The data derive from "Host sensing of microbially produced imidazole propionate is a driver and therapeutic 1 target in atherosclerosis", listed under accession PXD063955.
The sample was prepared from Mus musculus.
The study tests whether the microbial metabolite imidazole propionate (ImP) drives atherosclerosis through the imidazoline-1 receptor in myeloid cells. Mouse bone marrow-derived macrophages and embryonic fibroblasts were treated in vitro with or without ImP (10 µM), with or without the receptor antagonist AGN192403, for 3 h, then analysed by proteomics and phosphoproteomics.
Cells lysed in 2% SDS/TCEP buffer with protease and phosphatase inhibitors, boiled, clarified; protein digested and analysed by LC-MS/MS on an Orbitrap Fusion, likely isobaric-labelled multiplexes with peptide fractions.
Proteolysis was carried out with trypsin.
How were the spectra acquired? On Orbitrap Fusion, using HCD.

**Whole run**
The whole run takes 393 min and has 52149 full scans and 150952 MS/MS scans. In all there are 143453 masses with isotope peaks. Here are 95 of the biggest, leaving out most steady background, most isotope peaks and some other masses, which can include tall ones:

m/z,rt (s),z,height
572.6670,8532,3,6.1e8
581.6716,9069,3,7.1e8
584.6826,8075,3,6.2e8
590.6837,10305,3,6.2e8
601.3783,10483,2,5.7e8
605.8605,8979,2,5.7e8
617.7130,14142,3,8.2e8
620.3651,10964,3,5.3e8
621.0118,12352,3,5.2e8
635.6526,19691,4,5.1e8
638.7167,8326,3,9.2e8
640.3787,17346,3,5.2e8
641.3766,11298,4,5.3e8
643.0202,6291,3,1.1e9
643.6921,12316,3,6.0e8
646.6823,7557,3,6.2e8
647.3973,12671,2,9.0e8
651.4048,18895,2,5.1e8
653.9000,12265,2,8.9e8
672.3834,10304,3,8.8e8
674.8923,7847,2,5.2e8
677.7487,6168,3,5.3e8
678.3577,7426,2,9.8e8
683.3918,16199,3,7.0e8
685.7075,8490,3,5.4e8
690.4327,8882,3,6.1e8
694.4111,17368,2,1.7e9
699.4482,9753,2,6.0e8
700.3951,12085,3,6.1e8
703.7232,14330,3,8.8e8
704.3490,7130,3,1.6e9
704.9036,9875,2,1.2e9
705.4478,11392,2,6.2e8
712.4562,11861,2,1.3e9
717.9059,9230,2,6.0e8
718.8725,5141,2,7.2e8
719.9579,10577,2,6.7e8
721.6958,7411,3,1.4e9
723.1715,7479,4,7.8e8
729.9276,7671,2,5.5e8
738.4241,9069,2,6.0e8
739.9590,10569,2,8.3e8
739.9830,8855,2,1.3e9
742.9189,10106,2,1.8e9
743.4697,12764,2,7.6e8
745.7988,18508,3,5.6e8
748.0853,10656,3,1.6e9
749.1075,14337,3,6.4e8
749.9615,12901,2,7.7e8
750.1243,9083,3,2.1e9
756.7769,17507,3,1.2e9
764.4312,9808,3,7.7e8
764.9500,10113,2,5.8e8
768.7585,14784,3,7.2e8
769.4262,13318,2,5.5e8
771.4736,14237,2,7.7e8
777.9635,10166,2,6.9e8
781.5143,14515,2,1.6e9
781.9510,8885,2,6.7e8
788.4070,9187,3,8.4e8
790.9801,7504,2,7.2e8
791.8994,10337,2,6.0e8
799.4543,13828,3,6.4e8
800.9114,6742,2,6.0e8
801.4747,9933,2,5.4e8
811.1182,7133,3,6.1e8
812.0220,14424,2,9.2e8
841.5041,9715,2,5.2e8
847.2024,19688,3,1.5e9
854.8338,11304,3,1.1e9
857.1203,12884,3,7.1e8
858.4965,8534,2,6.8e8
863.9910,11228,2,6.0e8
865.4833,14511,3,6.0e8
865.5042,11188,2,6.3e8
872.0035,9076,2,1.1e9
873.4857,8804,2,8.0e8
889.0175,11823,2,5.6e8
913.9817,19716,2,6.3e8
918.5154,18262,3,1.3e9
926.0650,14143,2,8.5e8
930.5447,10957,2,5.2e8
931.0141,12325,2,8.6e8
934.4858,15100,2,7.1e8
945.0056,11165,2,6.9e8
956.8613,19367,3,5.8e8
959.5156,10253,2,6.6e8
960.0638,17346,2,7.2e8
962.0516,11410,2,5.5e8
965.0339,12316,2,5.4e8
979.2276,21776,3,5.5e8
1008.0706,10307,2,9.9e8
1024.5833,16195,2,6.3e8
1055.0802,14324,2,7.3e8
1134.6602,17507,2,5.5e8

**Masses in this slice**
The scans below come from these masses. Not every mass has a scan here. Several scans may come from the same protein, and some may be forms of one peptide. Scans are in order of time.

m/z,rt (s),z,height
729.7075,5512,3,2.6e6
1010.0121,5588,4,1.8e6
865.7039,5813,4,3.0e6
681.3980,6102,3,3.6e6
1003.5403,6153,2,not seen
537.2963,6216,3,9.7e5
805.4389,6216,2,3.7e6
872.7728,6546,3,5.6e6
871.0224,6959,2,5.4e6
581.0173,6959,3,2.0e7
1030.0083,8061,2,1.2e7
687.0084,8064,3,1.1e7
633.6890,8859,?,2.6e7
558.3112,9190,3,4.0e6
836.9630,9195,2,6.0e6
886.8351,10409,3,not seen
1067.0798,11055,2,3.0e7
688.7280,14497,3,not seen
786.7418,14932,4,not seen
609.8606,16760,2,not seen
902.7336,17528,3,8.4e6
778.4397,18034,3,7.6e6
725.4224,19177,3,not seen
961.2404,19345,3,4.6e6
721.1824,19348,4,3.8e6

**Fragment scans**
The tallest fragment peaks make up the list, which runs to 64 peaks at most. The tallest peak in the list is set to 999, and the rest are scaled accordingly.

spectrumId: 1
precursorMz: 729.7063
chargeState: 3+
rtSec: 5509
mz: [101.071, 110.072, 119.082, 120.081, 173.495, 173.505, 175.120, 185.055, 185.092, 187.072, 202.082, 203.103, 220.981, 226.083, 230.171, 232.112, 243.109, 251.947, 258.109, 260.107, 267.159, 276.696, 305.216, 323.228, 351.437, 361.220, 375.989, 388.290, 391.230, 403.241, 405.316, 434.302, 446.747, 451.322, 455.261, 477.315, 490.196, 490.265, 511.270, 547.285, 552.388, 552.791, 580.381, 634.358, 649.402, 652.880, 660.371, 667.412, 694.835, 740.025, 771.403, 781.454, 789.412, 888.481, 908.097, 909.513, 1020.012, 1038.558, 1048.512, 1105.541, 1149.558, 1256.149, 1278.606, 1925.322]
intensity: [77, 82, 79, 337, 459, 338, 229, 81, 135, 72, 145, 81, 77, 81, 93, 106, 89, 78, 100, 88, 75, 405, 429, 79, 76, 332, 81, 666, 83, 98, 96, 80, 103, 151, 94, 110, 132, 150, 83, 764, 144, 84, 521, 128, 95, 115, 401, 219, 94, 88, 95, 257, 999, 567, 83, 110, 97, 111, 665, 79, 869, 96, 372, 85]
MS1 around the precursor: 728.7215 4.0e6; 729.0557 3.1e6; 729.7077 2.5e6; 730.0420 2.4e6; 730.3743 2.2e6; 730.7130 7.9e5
Interpreted peaks:
y(1): 175.120
y(3): 361.220
y(4): 490.265
y(5): 547.285
y(6): 660.371
y(7): 789.412
y(8): 888.481
y(9): 1048.512
y(10): 1149.558
y(11): 1278.606
b(2): 580.381
b(3): 667.412
b(4): 781.454
b(4)++: 391.230
b(5): 909.513
b(5)++: 455.261
b(6): 1038.558
y(7)-H2O: 771.403
y(12)-H2O++: 694.835
b(3)-H2O: 649.402
b(5)-NH3++: 446.747
b(6)-NH3++: 511.270
a(1): 405.316
a(2): 552.388
int(GE): 187.072
int(SN): 202.082
int(C[+57.0215]V-CO): 232.112
int(NQ): 243.109
int(QE): 258.109
int(C[+57.0215]V): 260.107
int(ETC[+57.0215]V): 490.196
Q immonium: 101.071
F immonium: 120.081
intact tag: 305.216
Sequences that fit:
* K[+304.2071]FSNQETC[+57.0215]VEIGESVR, probability 0.99
Protein: Ribose-phosphate pyrophosphokinase 1 (Prps1, Q9D7G0)

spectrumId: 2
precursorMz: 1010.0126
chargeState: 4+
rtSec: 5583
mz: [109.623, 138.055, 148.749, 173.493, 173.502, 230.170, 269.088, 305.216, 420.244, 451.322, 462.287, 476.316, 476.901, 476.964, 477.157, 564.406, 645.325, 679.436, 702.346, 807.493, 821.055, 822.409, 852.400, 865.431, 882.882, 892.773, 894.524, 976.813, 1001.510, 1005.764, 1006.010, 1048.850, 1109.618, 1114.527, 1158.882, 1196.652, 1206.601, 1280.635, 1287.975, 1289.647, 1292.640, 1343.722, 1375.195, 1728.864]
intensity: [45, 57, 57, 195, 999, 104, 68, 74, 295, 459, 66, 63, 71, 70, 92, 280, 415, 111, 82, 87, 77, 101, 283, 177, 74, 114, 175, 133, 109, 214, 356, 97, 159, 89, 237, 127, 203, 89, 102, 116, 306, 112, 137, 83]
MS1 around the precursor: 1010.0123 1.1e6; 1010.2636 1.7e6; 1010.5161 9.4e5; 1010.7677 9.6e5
Interpreted peaks:
y(1): 451.322
y(2): 564.406
y(3): 679.436
y(4): 807.493
y(5): 894.524
y(8): 1109.618
y(9): 1196.652
y(10): 1343.722
y(29)+++: 1206.601
b(1): 420.244
b(10): 1289.647
b(10)++: 645.325
b(11)++: 702.346
b(14)++: 852.400
b(18)+++: 822.409
b(22)+++: 976.813
prec-NH3++++: 1005.764
intact tag: 305.216
prec-NH3++++ 13C: 1006.010
Sequences that fit:
* [+304.2071]-DSRPSQAAGDNQGDEAK[+304.2071]EQTFSGGTSQDIK[+304.2071], probability 0.90
Protein: Thyroid hormone receptor-associated protein 3 (Thrap3, Q569Z6)

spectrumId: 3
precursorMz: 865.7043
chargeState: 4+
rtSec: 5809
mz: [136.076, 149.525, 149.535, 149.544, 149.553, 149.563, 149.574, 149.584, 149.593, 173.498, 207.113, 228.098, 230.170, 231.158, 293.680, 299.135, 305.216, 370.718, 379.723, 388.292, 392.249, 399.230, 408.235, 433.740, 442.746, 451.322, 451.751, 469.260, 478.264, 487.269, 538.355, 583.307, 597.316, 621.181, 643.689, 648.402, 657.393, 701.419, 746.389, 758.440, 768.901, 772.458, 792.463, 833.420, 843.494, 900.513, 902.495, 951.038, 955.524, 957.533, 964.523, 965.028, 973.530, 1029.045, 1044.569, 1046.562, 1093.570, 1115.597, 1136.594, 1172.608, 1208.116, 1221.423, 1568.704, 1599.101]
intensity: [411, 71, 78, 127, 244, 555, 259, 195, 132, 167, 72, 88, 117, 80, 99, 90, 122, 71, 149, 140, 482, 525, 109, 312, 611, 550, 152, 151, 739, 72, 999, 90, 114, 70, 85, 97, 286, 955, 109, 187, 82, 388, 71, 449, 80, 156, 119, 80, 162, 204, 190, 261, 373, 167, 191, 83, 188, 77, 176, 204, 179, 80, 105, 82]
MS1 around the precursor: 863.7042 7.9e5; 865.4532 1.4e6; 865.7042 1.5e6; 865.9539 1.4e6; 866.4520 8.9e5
Interpreted peaks:
y(1): 451.322
y(2): 538.355
y(3): 701.419
y(4): 772.458
y(5): 843.494
y(6): 900.513
y(7): 957.533
y(8): 1044.569
y(9): 1115.597
y(15)++: 1046.562
b(1): 392.249
b(4): 657.393
b(5): 758.440
b(7): 902.495
b(8): 973.530
b(9): 1136.594
b(14)++: 964.523
b(15)++: 1029.045
b(16)++: 1093.570
b(18)++: 1172.608
b(19)++: 1208.116
b(8)-H2O: 955.524
int(SQK[+304.2071]): 648.402
Y immonium: 136.076
intact tag: 305.216
b(14)++ 13C: 965.028
Sequences that fit:
* [+304.2071]-SPPATGSAYGSSQK[+304.2071]EESAASGGAAYSK[+304.2071] via the M+1 peak, probability 0.99
Protein: Thyroid hormone receptor-associated protein 3 (Thrap3, Q569Z6)

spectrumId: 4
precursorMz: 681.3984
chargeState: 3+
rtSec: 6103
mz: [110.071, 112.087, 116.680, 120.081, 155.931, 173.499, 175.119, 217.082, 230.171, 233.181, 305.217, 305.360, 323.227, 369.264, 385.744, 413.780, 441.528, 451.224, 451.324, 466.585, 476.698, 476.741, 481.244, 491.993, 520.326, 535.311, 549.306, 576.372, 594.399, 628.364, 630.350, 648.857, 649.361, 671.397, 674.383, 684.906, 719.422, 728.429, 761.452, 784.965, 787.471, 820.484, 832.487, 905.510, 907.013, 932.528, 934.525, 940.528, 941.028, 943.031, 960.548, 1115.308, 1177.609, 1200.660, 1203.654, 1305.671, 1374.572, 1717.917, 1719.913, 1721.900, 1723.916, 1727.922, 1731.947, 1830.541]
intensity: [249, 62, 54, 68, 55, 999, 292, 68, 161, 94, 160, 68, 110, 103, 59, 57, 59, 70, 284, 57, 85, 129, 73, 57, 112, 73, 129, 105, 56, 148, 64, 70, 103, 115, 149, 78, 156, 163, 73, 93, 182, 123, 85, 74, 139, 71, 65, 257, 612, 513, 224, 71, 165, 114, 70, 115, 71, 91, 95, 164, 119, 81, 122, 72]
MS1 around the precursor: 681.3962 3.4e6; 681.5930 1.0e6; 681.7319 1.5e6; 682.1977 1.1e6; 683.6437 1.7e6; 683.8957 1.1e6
Interpreted peaks:
y(1): 175.119
y(6): 674.383
y(7): 787.471
y(11): 1177.609
y(12): 1305.671
b(1)++: 369.264
b(4)++: 520.326
b(6)++: 628.364
b(7)++: 684.906
b(8)++: 728.429
b(9)++: 784.965
b(10)++: 820.484
b(8)-H2O++: 719.422
R-NH3 immonium: 112.087
intact tag: 305.217
Sequences that fit:
* [+304.2071]-K[+304.2071]QSSSEISLAVER, probability 0.99
Protein: Protein PRRC2A (Prrc2a, Q7TSC1)

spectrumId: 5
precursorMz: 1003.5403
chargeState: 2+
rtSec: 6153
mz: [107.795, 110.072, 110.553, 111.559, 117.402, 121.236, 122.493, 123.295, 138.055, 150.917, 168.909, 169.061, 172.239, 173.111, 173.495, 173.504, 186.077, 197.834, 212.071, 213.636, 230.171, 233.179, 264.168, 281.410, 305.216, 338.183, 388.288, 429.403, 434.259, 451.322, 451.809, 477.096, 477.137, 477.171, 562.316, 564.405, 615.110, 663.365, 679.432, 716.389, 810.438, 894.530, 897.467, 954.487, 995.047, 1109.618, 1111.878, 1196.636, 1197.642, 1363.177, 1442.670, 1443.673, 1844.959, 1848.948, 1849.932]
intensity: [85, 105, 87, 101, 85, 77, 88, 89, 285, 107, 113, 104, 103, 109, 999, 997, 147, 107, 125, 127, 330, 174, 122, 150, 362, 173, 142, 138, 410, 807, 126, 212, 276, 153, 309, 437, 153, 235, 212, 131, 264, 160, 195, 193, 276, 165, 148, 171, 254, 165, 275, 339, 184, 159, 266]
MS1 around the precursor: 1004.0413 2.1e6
Against scan 2, the neutral mass is about 2030.96 Da lighter. Recurring here: that scan's y(1), y(2), y(3), y(5), y(8) and y(9).
Interpreted peaks:
y(1): 451.322
y(2): 564.405
y(3): 679.432
y(5): 894.530
y(8): 1109.618
y(9): 1196.636
b(1): 434.259
b(2): 562.316
b(3): 663.365
b(4): 810.438
b(5): 897.467
b(6): 954.487
b(11): 1442.670
intact tag: 305.216
b(11) 13C: 1443.673
Sequences that fit:
* [+304.2071]-EQTFSGGTSQDIK[+304.2071], probability 0.99
Protein: Thyroid hormone receptor-associated protein 3 (Thrap3, Q569Z6)

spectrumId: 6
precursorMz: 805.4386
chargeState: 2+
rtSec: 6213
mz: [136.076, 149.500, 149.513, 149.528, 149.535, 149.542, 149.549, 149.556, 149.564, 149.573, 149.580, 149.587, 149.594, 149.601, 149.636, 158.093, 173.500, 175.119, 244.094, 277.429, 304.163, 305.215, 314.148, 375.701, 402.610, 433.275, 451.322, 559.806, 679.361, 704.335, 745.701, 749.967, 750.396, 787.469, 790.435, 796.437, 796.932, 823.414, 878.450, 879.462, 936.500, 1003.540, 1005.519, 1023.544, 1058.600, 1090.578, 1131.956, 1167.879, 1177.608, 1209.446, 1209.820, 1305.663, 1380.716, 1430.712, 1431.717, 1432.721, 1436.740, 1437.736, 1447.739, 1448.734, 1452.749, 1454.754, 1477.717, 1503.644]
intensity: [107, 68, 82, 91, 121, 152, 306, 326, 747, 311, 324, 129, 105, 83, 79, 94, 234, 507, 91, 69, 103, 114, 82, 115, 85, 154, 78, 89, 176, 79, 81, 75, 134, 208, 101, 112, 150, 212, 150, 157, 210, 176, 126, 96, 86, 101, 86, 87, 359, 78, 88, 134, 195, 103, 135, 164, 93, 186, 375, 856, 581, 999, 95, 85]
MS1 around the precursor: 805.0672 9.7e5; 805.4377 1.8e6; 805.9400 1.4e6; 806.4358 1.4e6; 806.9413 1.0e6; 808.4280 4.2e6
Compared with scan 4, this peptide measures about 432.31 Da lighter. Shared peaks include scan 4's y(1), y(7) and y(11).
Interpreted peaks:
y(1): 175.119
y(2): 304.163
y(7): 787.469
y(9): 1003.540
y(10): 1090.578
y(11): 1177.608
b(1): 433.275
b(5): 823.414
b(6): 936.500
y(1)-NH3: 158.093
b(7)-H2O: 1005.519
prec-H2O++: 796.437
prec-NH3++: 796.932
intact tag: 305.215
Sequences that fit:
* [+304.2071]-QSSSEISLAVER, probability 0.99
Protein: Protein PRRC2A (Prrc2a, Q7TSC1)

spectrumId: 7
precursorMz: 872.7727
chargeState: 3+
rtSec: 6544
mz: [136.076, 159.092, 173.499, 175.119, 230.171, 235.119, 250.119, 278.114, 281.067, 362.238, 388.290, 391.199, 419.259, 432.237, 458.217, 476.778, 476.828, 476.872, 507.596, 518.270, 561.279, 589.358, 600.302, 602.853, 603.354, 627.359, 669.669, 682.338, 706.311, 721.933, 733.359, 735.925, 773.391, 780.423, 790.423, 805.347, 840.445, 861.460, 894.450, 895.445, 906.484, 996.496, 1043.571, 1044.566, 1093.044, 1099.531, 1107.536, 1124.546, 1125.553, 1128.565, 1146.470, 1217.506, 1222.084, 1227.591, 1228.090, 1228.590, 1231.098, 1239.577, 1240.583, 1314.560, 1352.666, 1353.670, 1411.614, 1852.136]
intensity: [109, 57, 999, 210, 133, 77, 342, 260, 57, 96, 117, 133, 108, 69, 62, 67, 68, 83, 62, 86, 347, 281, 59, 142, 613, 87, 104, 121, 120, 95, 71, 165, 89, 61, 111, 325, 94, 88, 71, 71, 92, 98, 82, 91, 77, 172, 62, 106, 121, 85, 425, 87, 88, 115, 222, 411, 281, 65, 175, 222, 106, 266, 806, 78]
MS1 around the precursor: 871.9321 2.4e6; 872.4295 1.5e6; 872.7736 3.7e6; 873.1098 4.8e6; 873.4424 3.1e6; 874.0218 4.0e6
Interpreted peaks:
y(1): 175.119
y(3): 432.237
y(4): 561.279
y(6): 805.347
y(9): 1146.470
y(10): 1217.506
y(11): 1314.560
y(12): 1411.614
y(12)++: 706.311
y(16)++: 1099.531
y(16)+++: 733.359
b(1): 362.238
b(2): 419.259
b(5): 773.391
b(6)++: 603.354
b(9)++: 735.925
b(12)++: 906.484
b(15)++: 1093.044
b(16)++: 1128.565
W immonium: 159.092
Sequences that fit:
* [+304.2071]-GGPPC[+57.0215]K[+304.2071]PPAPEDEDEAWR, probability 0.99
Protein: Protein PRRC2A (Prrc2a, Q7TSC1)

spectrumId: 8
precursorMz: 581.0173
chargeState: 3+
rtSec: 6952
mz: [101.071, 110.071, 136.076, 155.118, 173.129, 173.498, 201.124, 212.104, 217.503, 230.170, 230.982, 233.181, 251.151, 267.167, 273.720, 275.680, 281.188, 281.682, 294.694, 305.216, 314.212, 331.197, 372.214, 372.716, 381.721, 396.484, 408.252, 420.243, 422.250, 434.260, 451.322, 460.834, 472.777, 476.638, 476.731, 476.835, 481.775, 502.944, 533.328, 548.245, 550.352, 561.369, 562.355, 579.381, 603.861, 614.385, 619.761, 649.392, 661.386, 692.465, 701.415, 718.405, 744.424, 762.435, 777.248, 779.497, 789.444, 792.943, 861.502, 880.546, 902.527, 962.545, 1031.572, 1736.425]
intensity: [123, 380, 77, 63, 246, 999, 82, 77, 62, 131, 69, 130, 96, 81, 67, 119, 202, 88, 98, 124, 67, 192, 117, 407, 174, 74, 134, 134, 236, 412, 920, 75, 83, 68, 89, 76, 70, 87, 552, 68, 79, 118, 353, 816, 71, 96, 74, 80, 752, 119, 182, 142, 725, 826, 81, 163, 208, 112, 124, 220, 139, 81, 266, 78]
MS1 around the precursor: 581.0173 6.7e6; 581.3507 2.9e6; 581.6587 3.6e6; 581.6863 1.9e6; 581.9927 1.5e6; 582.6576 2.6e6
Interpreted peaks:
y(1): 451.322
y(2): 579.381
y(3): 692.465
y(4): 779.497
y(5): 880.546
b(1): 434.260
b(2): 533.328
b(3): 661.386
b(4): 762.435
b(5): 861.502
b(6): 962.545
y(2)-H2O: 561.369
y(2)-NH3: 562.355
y(2)-NH3++: 281.682
b(4)-H2O: 744.424
b(7)-H2O: 1031.572
int(TV-CO): 173.129
int(TV): 201.124
Q immonium: 101.071
intact tag: 305.216
Sequences that fit:
* [+304.2071]-EVQTVTSIQK[+304.2071], probability 0.99
Protein: Ribosome quality control complex subunit NEMF (Nemf, Q8CCP0)
Probably co-isolated: [+304.2071]-DIQGALHSYK[+304.2071], 3+, precursor 580.67. Ions: y(2) 614.385, y(3) 701.415, b(4) 718.405, b(5) 789.444, b(6) 902.527

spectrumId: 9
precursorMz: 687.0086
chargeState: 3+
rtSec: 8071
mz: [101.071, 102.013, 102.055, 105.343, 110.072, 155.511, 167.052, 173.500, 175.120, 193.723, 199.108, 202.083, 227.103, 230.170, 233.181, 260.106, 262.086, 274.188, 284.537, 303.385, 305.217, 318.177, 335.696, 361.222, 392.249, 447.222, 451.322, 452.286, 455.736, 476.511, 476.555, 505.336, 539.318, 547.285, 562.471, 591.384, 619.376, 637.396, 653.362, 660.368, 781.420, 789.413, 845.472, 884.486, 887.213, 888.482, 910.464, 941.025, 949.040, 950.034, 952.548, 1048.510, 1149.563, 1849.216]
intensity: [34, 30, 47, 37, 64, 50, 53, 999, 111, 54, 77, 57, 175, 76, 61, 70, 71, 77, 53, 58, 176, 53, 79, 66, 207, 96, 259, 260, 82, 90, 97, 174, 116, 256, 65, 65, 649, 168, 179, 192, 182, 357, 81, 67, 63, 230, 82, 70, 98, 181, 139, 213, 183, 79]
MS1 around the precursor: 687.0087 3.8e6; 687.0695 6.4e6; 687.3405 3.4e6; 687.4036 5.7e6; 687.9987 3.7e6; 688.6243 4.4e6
Relative to scan 1, the neutral mass is about 128.09 Da lighter. The peaks in common include that scan's y(1), y(3), y(5), y(6), y(7), y(8), y(9) and y(10). Shifted by that mass: that scan's b(2) to 452.286 (b(1) here), b(3) to 539.318 (b(2) here), b(4) to 653.362 (b(3) here), b(5) to 781.420 (b(4) here), b(6) to 910.464 (b(5) here).
Interpreted peaks:
y(1): 175.120
y(2): 274.188
y(3): 361.222
y(5): 547.285
y(6): 660.368
y(7): 789.413
y(8): 888.482
y(9): 1048.510
y(10): 1149.563
b(1): 452.286
b(2): 539.318
b(3): 653.362
b(4): 781.420
b(5): 910.464
Q immonium: 101.071
E immonium: 102.055
intact tag: 305.217
Sequences that fit:
* [+304.2071]-FSNQETC[+57.0215]VEIGESVR, probability 0.99
Protein: Ribose-phosphate pyrophosphokinase 1 (Prps1, Q9D7G0)

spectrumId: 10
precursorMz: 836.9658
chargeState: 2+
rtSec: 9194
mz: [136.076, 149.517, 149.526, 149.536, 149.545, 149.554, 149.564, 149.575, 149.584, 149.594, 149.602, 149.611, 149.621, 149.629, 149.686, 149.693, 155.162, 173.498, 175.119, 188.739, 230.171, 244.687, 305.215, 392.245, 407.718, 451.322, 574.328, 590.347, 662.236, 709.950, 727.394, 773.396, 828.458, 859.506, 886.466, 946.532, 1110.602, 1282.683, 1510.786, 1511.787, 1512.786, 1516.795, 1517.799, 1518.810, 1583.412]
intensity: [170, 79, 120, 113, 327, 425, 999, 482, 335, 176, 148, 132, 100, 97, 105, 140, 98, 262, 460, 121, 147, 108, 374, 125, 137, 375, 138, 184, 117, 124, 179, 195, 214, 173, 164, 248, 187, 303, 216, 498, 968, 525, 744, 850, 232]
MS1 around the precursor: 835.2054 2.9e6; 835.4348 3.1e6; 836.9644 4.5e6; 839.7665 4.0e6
Interpreted peaks:
y(1): 175.119
y(5): 574.328
y(8): 859.506
y(9): 946.532
b(1): 392.245
b(4): 727.394
prec-NH3++: 828.458
Y immonium: 136.076
intact tag: 305.215
Sequences that fit:
* [+304.2071]-STAYSALTSIAQR, probability 0.90
Protein: Cytosolic Fe-S cluster assembly factor NUBP2 (Nubp2, Q9R061)

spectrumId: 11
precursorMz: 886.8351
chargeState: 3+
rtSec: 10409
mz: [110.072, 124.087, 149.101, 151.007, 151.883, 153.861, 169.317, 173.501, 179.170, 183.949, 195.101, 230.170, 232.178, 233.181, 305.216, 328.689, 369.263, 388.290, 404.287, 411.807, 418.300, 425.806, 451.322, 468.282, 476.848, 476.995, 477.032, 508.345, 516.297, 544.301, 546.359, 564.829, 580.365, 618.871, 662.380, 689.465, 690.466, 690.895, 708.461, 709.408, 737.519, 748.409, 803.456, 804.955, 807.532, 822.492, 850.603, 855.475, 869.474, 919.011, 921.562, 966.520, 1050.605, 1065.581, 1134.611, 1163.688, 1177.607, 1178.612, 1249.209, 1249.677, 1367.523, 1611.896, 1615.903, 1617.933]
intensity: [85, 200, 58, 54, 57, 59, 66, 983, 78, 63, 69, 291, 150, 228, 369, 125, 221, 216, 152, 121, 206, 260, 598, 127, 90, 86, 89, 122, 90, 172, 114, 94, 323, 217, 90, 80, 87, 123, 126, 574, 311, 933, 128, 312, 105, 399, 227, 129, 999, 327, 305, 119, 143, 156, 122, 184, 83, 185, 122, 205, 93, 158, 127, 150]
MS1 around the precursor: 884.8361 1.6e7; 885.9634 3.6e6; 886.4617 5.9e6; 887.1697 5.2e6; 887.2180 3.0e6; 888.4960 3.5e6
Interpreted peaks:
y(1): 451.322
y(2): 580.365
y(3): 709.408
y(4): 822.492
y(5): 921.562
y(6): 1050.605
y(7): 1163.688
b(1): 737.519
b(1)++: 369.263
b(2): 850.603
b(2)++: 425.806
b(5)++: 618.871
b(6)++: 662.380
b(7)++: 690.895
b(8)++: 748.409
b(9)++: 804.955
b(10)++: 869.474
b(11)++: 919.011
intact tag: 305.216
Sequences that fit:
* [+304.2071]-K[+304.2071]LPC[+57.0215]ESGDLEVIEEK[+304.2071], probability 0.99
Protein: Ribosome quality control complex subunit NEMF (Nemf, Q8CCP0)
Probably co-isolated: [+304.2071]-LQAGEYVSLGK[+304.2071], 2+, precursor 887.03. Ions: y(2) 508.345, b(2) 546.359, y(4) 708.461, b(5) 803.456, y(5) 807.532, b(6) 966.520

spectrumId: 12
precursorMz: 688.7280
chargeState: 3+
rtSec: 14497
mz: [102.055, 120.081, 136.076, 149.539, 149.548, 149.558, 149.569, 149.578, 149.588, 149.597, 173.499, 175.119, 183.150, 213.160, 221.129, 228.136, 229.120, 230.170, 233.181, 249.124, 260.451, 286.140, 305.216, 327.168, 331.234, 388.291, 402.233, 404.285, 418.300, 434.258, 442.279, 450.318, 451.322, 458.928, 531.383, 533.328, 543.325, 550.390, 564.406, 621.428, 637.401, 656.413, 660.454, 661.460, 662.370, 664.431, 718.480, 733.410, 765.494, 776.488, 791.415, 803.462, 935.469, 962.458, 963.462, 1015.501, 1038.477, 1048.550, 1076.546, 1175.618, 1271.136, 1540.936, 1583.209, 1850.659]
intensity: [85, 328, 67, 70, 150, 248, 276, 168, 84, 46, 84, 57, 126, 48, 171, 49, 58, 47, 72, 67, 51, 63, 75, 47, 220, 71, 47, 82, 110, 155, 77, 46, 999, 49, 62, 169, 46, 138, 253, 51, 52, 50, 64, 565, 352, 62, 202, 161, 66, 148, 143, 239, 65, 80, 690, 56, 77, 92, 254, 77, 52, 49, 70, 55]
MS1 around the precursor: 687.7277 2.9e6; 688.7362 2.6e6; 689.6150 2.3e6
Interpreted peaks:
y(1): 451.322
y(2): 564.406
y(3): 661.460
y(3)++: 331.234
y(4): 776.488
b(1): 434.258
b(2): 533.328
b(3): 662.370
b(4): 791.415
b(6): 963.462
b(7): 1076.546
b(8): 1175.618
a(6): 935.469
a(7): 1048.550
int(IV): 213.160
int(VE): 229.120
int(N[+0.9840]GI): 286.140
E immonium: 102.055
intact tag: 305.216
Sequences that fit:
* [+304.2071]-EVEEN[+0.9840]GIVLDPLK[+304.2071], probability 0.95
Protein: Ceramide transfer protein (Cert1, Q9EQG9)

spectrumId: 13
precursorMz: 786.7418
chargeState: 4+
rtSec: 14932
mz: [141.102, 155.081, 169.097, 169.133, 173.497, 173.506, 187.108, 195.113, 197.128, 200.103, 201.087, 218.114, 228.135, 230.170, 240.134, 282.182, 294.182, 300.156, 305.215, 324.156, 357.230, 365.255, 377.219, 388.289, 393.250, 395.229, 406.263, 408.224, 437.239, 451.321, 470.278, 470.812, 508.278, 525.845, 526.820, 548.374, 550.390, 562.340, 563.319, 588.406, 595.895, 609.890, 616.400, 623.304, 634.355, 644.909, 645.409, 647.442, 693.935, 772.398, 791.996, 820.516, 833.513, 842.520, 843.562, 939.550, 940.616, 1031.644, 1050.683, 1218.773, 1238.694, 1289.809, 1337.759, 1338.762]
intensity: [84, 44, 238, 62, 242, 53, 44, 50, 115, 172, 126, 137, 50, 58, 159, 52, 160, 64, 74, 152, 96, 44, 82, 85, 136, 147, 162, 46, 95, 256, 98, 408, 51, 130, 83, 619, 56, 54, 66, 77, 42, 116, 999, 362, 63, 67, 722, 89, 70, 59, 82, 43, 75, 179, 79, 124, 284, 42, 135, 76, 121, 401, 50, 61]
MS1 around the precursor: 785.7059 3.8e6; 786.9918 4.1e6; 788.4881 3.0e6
Interpreted peaks:
y(1): 451.321
y(2): 548.374
y(3): 647.442
y(5): 843.562
y(6): 940.616
y(6)++: 470.812
b(4): 1050.683
b(4)++: 525.845
b(6): 1218.773
b(6)++: 609.890
b(7): 1289.809
b(7)++: 645.409
b(8)++: 693.935
b(10)++: 791.996
b(11)++: 842.520
b(11)-H2O++: 833.513
int(PA-CO): 141.102
int(PA): 169.097
int(PV-CO): 169.133
int(PP): 195.113
int(PV): 197.128
int(AE): 201.087
int(PAA): 240.134
int(PAL): 282.182
int(PPV): 294.182
int(PPVV): 393.250
int(PPVT): 395.229
int(PAAPA): 408.224
int(PPVTPA): 563.319
intact tag: 305.215
Sequences that fit:
* [+304.2071]-LK[+304.2071]AEPAAPPVTPAAPALPPVVPK[+304.2071], probability 0.99
Protein: Protein PRRC2A (Prrc2a, Q7TSC1)

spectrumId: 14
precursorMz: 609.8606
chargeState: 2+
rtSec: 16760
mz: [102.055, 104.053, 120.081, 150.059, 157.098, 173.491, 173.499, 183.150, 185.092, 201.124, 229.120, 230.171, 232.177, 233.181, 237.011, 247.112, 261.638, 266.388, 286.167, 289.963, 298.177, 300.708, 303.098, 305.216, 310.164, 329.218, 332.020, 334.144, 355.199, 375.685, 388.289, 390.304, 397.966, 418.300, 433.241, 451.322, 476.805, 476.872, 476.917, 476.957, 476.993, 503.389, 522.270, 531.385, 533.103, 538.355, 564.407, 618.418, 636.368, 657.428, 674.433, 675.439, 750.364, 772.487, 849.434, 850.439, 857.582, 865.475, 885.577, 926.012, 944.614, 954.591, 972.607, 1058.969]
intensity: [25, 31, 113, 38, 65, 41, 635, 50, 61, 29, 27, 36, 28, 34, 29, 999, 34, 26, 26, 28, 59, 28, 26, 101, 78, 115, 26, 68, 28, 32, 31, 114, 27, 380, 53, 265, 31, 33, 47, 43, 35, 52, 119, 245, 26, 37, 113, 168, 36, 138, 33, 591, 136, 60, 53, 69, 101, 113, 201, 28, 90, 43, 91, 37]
Interpreted peaks:
y(1): 150.059
y(2): 247.112
y(3): 334.144
b(1): 418.300
b(2): 531.385
b(3): 618.418
b(4): 675.439
b(5): 772.487
b(6): 885.577
b(7): 972.607
b(4)-H2O: 657.428
b(7)-H2O: 954.591
a(1): 390.304
a(2): 503.389
a(6): 857.582
a(7): 944.614
int(SP-CO): 157.098
int(SP): 185.092
int(IS): 201.124
int(PLS): 298.177
int(ISGP): 355.199
M immonium: 104.053
intact tag: 305.216
Sequences that fit:
* [+304.2071]-LISGPLSPM, probability 0.99
Protein: Protein PRRC2A (Prrc2a, Q7TSC1)

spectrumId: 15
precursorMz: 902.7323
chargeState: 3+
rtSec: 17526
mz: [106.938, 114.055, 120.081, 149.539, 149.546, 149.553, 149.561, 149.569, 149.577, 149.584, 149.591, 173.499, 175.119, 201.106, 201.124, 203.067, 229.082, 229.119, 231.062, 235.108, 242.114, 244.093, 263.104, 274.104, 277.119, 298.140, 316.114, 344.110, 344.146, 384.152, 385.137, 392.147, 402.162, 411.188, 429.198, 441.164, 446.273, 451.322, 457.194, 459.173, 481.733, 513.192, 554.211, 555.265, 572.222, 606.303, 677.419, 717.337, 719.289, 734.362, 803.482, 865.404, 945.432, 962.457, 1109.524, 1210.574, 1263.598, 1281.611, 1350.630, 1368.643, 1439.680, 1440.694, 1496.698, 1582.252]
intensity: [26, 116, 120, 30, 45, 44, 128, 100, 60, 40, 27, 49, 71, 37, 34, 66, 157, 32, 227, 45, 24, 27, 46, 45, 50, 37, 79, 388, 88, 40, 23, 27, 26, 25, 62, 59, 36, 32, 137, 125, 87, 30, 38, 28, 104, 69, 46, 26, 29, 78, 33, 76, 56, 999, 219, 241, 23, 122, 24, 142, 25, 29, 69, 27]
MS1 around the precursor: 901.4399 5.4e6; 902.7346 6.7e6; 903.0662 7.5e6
Interpreted peaks:
y(1): 175.119
y(4): 446.273
y(5): 606.303
y(6): 734.362
y(7): 865.404
y(8): 962.457
y(8)++: 481.733
b(1): 114.055
b(2): 229.082
y(6)-NH3: 717.337
y(8)-NH3: 945.432
int(GDA): 244.093
int(TGD): 274.104
F immonium: 120.081
Sequences that fit:
* [+42.0106]-ADEIDFTTGDAGASSTYPMQC[+57.0215]SALR, probability 0.90
Protein: Eukaryotic translation initiation factor 5A-2 (Eif5a2, Q8BGY2)

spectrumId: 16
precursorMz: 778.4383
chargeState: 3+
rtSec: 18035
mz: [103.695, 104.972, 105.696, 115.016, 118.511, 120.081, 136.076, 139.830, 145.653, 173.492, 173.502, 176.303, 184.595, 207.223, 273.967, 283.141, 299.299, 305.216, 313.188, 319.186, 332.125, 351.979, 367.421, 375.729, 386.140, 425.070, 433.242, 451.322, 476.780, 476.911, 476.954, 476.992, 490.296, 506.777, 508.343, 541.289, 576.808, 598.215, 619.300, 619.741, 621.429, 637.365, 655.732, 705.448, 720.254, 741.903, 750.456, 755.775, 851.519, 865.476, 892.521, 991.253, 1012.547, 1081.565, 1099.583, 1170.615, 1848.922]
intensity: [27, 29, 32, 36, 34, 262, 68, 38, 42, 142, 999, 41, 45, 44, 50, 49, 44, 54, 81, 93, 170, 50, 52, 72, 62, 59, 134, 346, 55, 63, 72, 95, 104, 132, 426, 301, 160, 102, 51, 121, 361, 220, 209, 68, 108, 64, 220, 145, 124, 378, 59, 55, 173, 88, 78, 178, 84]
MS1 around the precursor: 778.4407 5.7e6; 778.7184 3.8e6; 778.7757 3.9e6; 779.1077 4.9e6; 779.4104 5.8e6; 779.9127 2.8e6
Interpreted peaks:
y(1): 451.322
y(2): 508.343
y(3): 621.429
y(5): 851.519
b(2): 490.296
b(3): 637.365
b(4): 750.456
b(5): 865.476
b(6): 1012.547
b(7): 1099.583
b(8): 1170.615
b(7)-H2O: 1081.565
int(ALQ): 313.188
F immonium: 120.081
intact tag: 305.216
Sequences that fit:
* [+304.2071]-GQFLDFSALQATELGK[+304.2071], probability 0.99
Protein: Protein PRRC2A (Prrc2a, Q7TSC1)

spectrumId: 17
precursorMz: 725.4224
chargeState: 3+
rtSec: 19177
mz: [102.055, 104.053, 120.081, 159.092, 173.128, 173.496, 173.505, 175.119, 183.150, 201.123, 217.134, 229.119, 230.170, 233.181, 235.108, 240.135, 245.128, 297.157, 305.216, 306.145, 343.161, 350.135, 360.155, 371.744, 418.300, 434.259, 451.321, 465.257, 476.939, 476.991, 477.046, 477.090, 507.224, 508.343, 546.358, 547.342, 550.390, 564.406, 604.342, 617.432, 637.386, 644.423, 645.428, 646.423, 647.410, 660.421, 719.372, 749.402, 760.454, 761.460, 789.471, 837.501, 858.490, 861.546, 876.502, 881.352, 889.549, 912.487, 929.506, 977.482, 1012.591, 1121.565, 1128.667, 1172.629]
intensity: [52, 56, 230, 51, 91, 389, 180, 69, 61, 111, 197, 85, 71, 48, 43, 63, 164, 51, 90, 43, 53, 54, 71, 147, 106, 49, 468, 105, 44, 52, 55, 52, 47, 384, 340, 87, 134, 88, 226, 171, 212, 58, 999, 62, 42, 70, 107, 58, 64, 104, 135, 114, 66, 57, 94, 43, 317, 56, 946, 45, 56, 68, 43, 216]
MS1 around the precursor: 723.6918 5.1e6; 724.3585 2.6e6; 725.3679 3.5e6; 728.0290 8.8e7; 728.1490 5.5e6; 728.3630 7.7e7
Interpreted peaks:
y(1): 175.119
y(5): 604.342
y(6): 719.372
y(8): 929.506
y(8)++: 465.257
y(11): 1172.629
b(1): 418.300
b(3): 546.358
b(4): 645.428
b(6): 889.549
y(8)-NH3: 912.487
b(9)-H2O: 1128.667
a(4): 617.432
int(LD-CO): 201.123
int(PF-CO): 217.134
int(LD): 229.119
int(PF): 245.128
F immonium: 120.081
intact tag: 305.216
Sequences that fit:
* [+304.2071]-LAGVPFLGSVPLDSQLTR, probability 0.99
Protein: Cytosolic Fe-S cluster assembly factor NUBP2 (Nubp2, Q9R061)

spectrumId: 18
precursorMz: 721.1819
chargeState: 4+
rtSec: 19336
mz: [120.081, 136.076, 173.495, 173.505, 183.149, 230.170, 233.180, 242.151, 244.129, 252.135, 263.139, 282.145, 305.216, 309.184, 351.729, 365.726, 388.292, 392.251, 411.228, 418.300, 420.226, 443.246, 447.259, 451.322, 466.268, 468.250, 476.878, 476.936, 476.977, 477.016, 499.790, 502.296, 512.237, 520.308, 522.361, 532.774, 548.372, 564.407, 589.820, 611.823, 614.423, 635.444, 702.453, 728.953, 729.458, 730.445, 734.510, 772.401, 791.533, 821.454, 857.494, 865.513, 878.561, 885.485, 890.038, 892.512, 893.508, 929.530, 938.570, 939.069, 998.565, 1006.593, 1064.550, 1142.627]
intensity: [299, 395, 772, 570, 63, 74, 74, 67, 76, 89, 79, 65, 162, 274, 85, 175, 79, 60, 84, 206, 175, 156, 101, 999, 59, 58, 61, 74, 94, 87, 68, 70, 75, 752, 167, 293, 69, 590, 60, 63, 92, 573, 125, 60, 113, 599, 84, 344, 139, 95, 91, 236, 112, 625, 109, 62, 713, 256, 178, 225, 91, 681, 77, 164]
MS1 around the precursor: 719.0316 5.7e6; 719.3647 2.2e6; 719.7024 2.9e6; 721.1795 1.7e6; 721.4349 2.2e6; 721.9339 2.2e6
Interpreted peaks:
y(1): 451.322
y(2): 564.407
y(3): 635.444
y(4): 734.510
y(5): 791.533
y(6): 878.561
y(12)++: 728.953
y(16)++: 890.038
y(17)++: 938.570
b(1): 392.251
b(2): 520.308
b(4): 730.445
b(5): 893.508
b(6): 1006.593
b(2)-H2O: 502.296
a(4): 702.453
a(5): 865.513
int(SGV): 244.129
int(PPG): 252.135
int(PPS): 282.145
int(PPGPA): 420.226
int(PPSAL): 466.268
Y immonium: 136.076
intact tag: 305.216
y(17)++ 13C: 939.069
Sequences that fit:
* [+304.2071]-SQPLYLPPGPAPPSALLSGVALK[+304.2071], probability 0.99
Protein: Protein PRRC2A (Prrc2a, Q7TSC1)

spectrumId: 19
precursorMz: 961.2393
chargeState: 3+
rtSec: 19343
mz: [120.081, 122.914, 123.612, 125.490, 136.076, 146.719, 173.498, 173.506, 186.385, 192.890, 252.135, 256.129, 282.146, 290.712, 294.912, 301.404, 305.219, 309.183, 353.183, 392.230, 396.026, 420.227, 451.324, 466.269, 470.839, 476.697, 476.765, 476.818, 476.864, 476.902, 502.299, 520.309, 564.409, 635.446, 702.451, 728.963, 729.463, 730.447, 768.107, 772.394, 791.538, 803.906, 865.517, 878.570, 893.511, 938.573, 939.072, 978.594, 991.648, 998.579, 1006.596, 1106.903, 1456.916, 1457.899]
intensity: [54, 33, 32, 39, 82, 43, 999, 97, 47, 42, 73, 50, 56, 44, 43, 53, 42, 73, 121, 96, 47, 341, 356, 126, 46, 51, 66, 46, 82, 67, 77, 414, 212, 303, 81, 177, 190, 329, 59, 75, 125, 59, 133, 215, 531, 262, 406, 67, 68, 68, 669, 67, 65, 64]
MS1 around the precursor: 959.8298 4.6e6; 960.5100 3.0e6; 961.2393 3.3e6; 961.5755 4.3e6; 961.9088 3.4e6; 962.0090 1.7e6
The same neutral mass as scan 18, in a different charge state and at about the same time. The peaks in common include scan 18's b(6), y(1), y(2), y(3), y(5), y(6), y(12)++ and y(17)++.
Interpreted peaks:
y(1): 451.324
y(2): 564.409
y(3): 635.446
y(5): 791.538
y(6): 878.570
y(7): 991.648
y(12): 1456.916
y(12)++: 728.963
y(17)++: 938.573
b(2): 520.309
b(4): 730.447
b(5): 893.511
b(6): 1006.596
b(2)-H2O: 502.299
a(4): 702.451
a(5): 865.517
int(PPG): 252.135
int(PSA): 256.129
int(PPS): 282.146
int(APPS): 353.183
int(PPGPA): 420.227
int(PPSAL): 466.269
Y immonium: 136.076
intact tag: 305.219
y(12)++ 13C: 729.463
y(17)++ 13C: 939.072
Sequences that fit:
* [+304.2071]-SQPLYLPPGPAPPSALLSGVALK[+304.2071], probability 0.99
Protein: Protein PRRC2A (Prrc2a, Q7TSC1)

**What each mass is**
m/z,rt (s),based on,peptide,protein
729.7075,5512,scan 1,K[+304.2071]FSNQETC[+57.0215]VEIGESVR,Prps1
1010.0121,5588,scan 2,[+304.2071]-DSRPSQAAGDNQGDEAK[+304.2071]EQTFSGGTSQDIK[+304.2071],Thrap3
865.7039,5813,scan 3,[+304.2071]-SPPATGSAYGSSQK[+304.2071]EESAASGGAAYSK[+304.2071] via the M+1 peak,Thrap3
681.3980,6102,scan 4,[+304.2071]-K[+304.2071]QSSSEISLAVER,Prrc2a
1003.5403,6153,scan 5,[+304.2071]-EQTFSGGTSQDIK[+304.2071],Thrap3
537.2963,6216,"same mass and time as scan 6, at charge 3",[+304.2071]-QSSSEISLAVER,Prrc2a
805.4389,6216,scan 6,[+304.2071]-QSSSEISLAVER,Prrc2a
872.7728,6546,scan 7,[+304.2071]-GGPPC[+57.0215]K[+304.2071]PPAPEDEDEAWR,Prrc2a
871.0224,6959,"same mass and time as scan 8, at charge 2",[+304.2071]-EVQTVTSIQK[+304.2071],Nemf
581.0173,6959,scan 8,[+304.2071]-EVQTVTSIQK[+304.2071],Nemf
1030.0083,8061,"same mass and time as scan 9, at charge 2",[+304.2071]-FSNQETC[+57.0215]VEIGESVR,Prps1
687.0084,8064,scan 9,[+304.2071]-FSNQETC[+57.0215]VEIGESVR,Prps1
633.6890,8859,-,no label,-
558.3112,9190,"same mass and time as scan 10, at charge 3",[+304.2071]-STAYSALTSIAQR,Nubp2
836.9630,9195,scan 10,[+304.2071]-STAYSALTSIAQR,Nubp2
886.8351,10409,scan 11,[+304.2071]-K[+304.2071]LPC[+57.0215]ESGDLEVIEEK[+304.2071],Nemf
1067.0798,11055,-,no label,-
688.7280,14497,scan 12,[+304.2071]-EVEEN[+0.9840]GIVLDPLK[+304.2071],Cert1
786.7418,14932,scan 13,[+304.2071]-LK[+304.2071]AEPAAPPVTPAAPALPPVVPK[+304.2071],Prrc2a
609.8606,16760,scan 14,[+304.2071]-LISGPLSPM,Prrc2a
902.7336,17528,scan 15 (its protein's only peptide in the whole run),[+42.0106]-ADEIDFTTGDAGASSTYPMQC[+57.0215]SALR,Eif5a2 (rests on one peptide)
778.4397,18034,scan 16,[+304.2071]-GQFLDFSALQATELGK[+304.2071],Prrc2a
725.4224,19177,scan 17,[+304.2071]-LAGVPFLGSVPLDSQLTR,Nubp2
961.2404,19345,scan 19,[+304.2071]-SQPLYLPPGPAPPSALLSGVALK[+304.2071],Prrc2a
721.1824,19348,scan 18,[+304.2071]-SQPLYLPPGPAPPSALLSGVALK[+304.2071],Prrc2a

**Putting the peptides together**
- Scans 1 and 9: 2 peptides of Ribose-phosphate pyrophosphokinase 1 (Prps1, Q9D7G0). These scans cover residues 34-49 of its 318 residues.
- Scans 2, 3 and 5: 3 peptides of Thyroid hormone receptor-associated protein 3 (Thrap3, Q569Z6). These scans cover residues 186-215 and 320-346 of its 951 residues.
- Scans 4, 6, 7, 13, 14, 16, 18 and 19: 7 peptides of Protein PRRC2A (Prrc2a, Q7TSC1). These scans cover residues 431-448, 452-464, 502-524, 1211-1219 and 1877-1915 of its 2158 residues.
- Scans 8 and 11: 2 peptides of Ribosome quality control complex subunit NEMF (Nemf, Q8CCP0). These scans cover residues 509-518 and 817-831 of its 1064 residues.
- Scans 10 and 17: 2 peptides of Cytosolic Fe-S cluster assembly factor NUBP2 (Nubp2, Q9R061). These scans cover residues 221-238 and 253-265 of its 275 residues.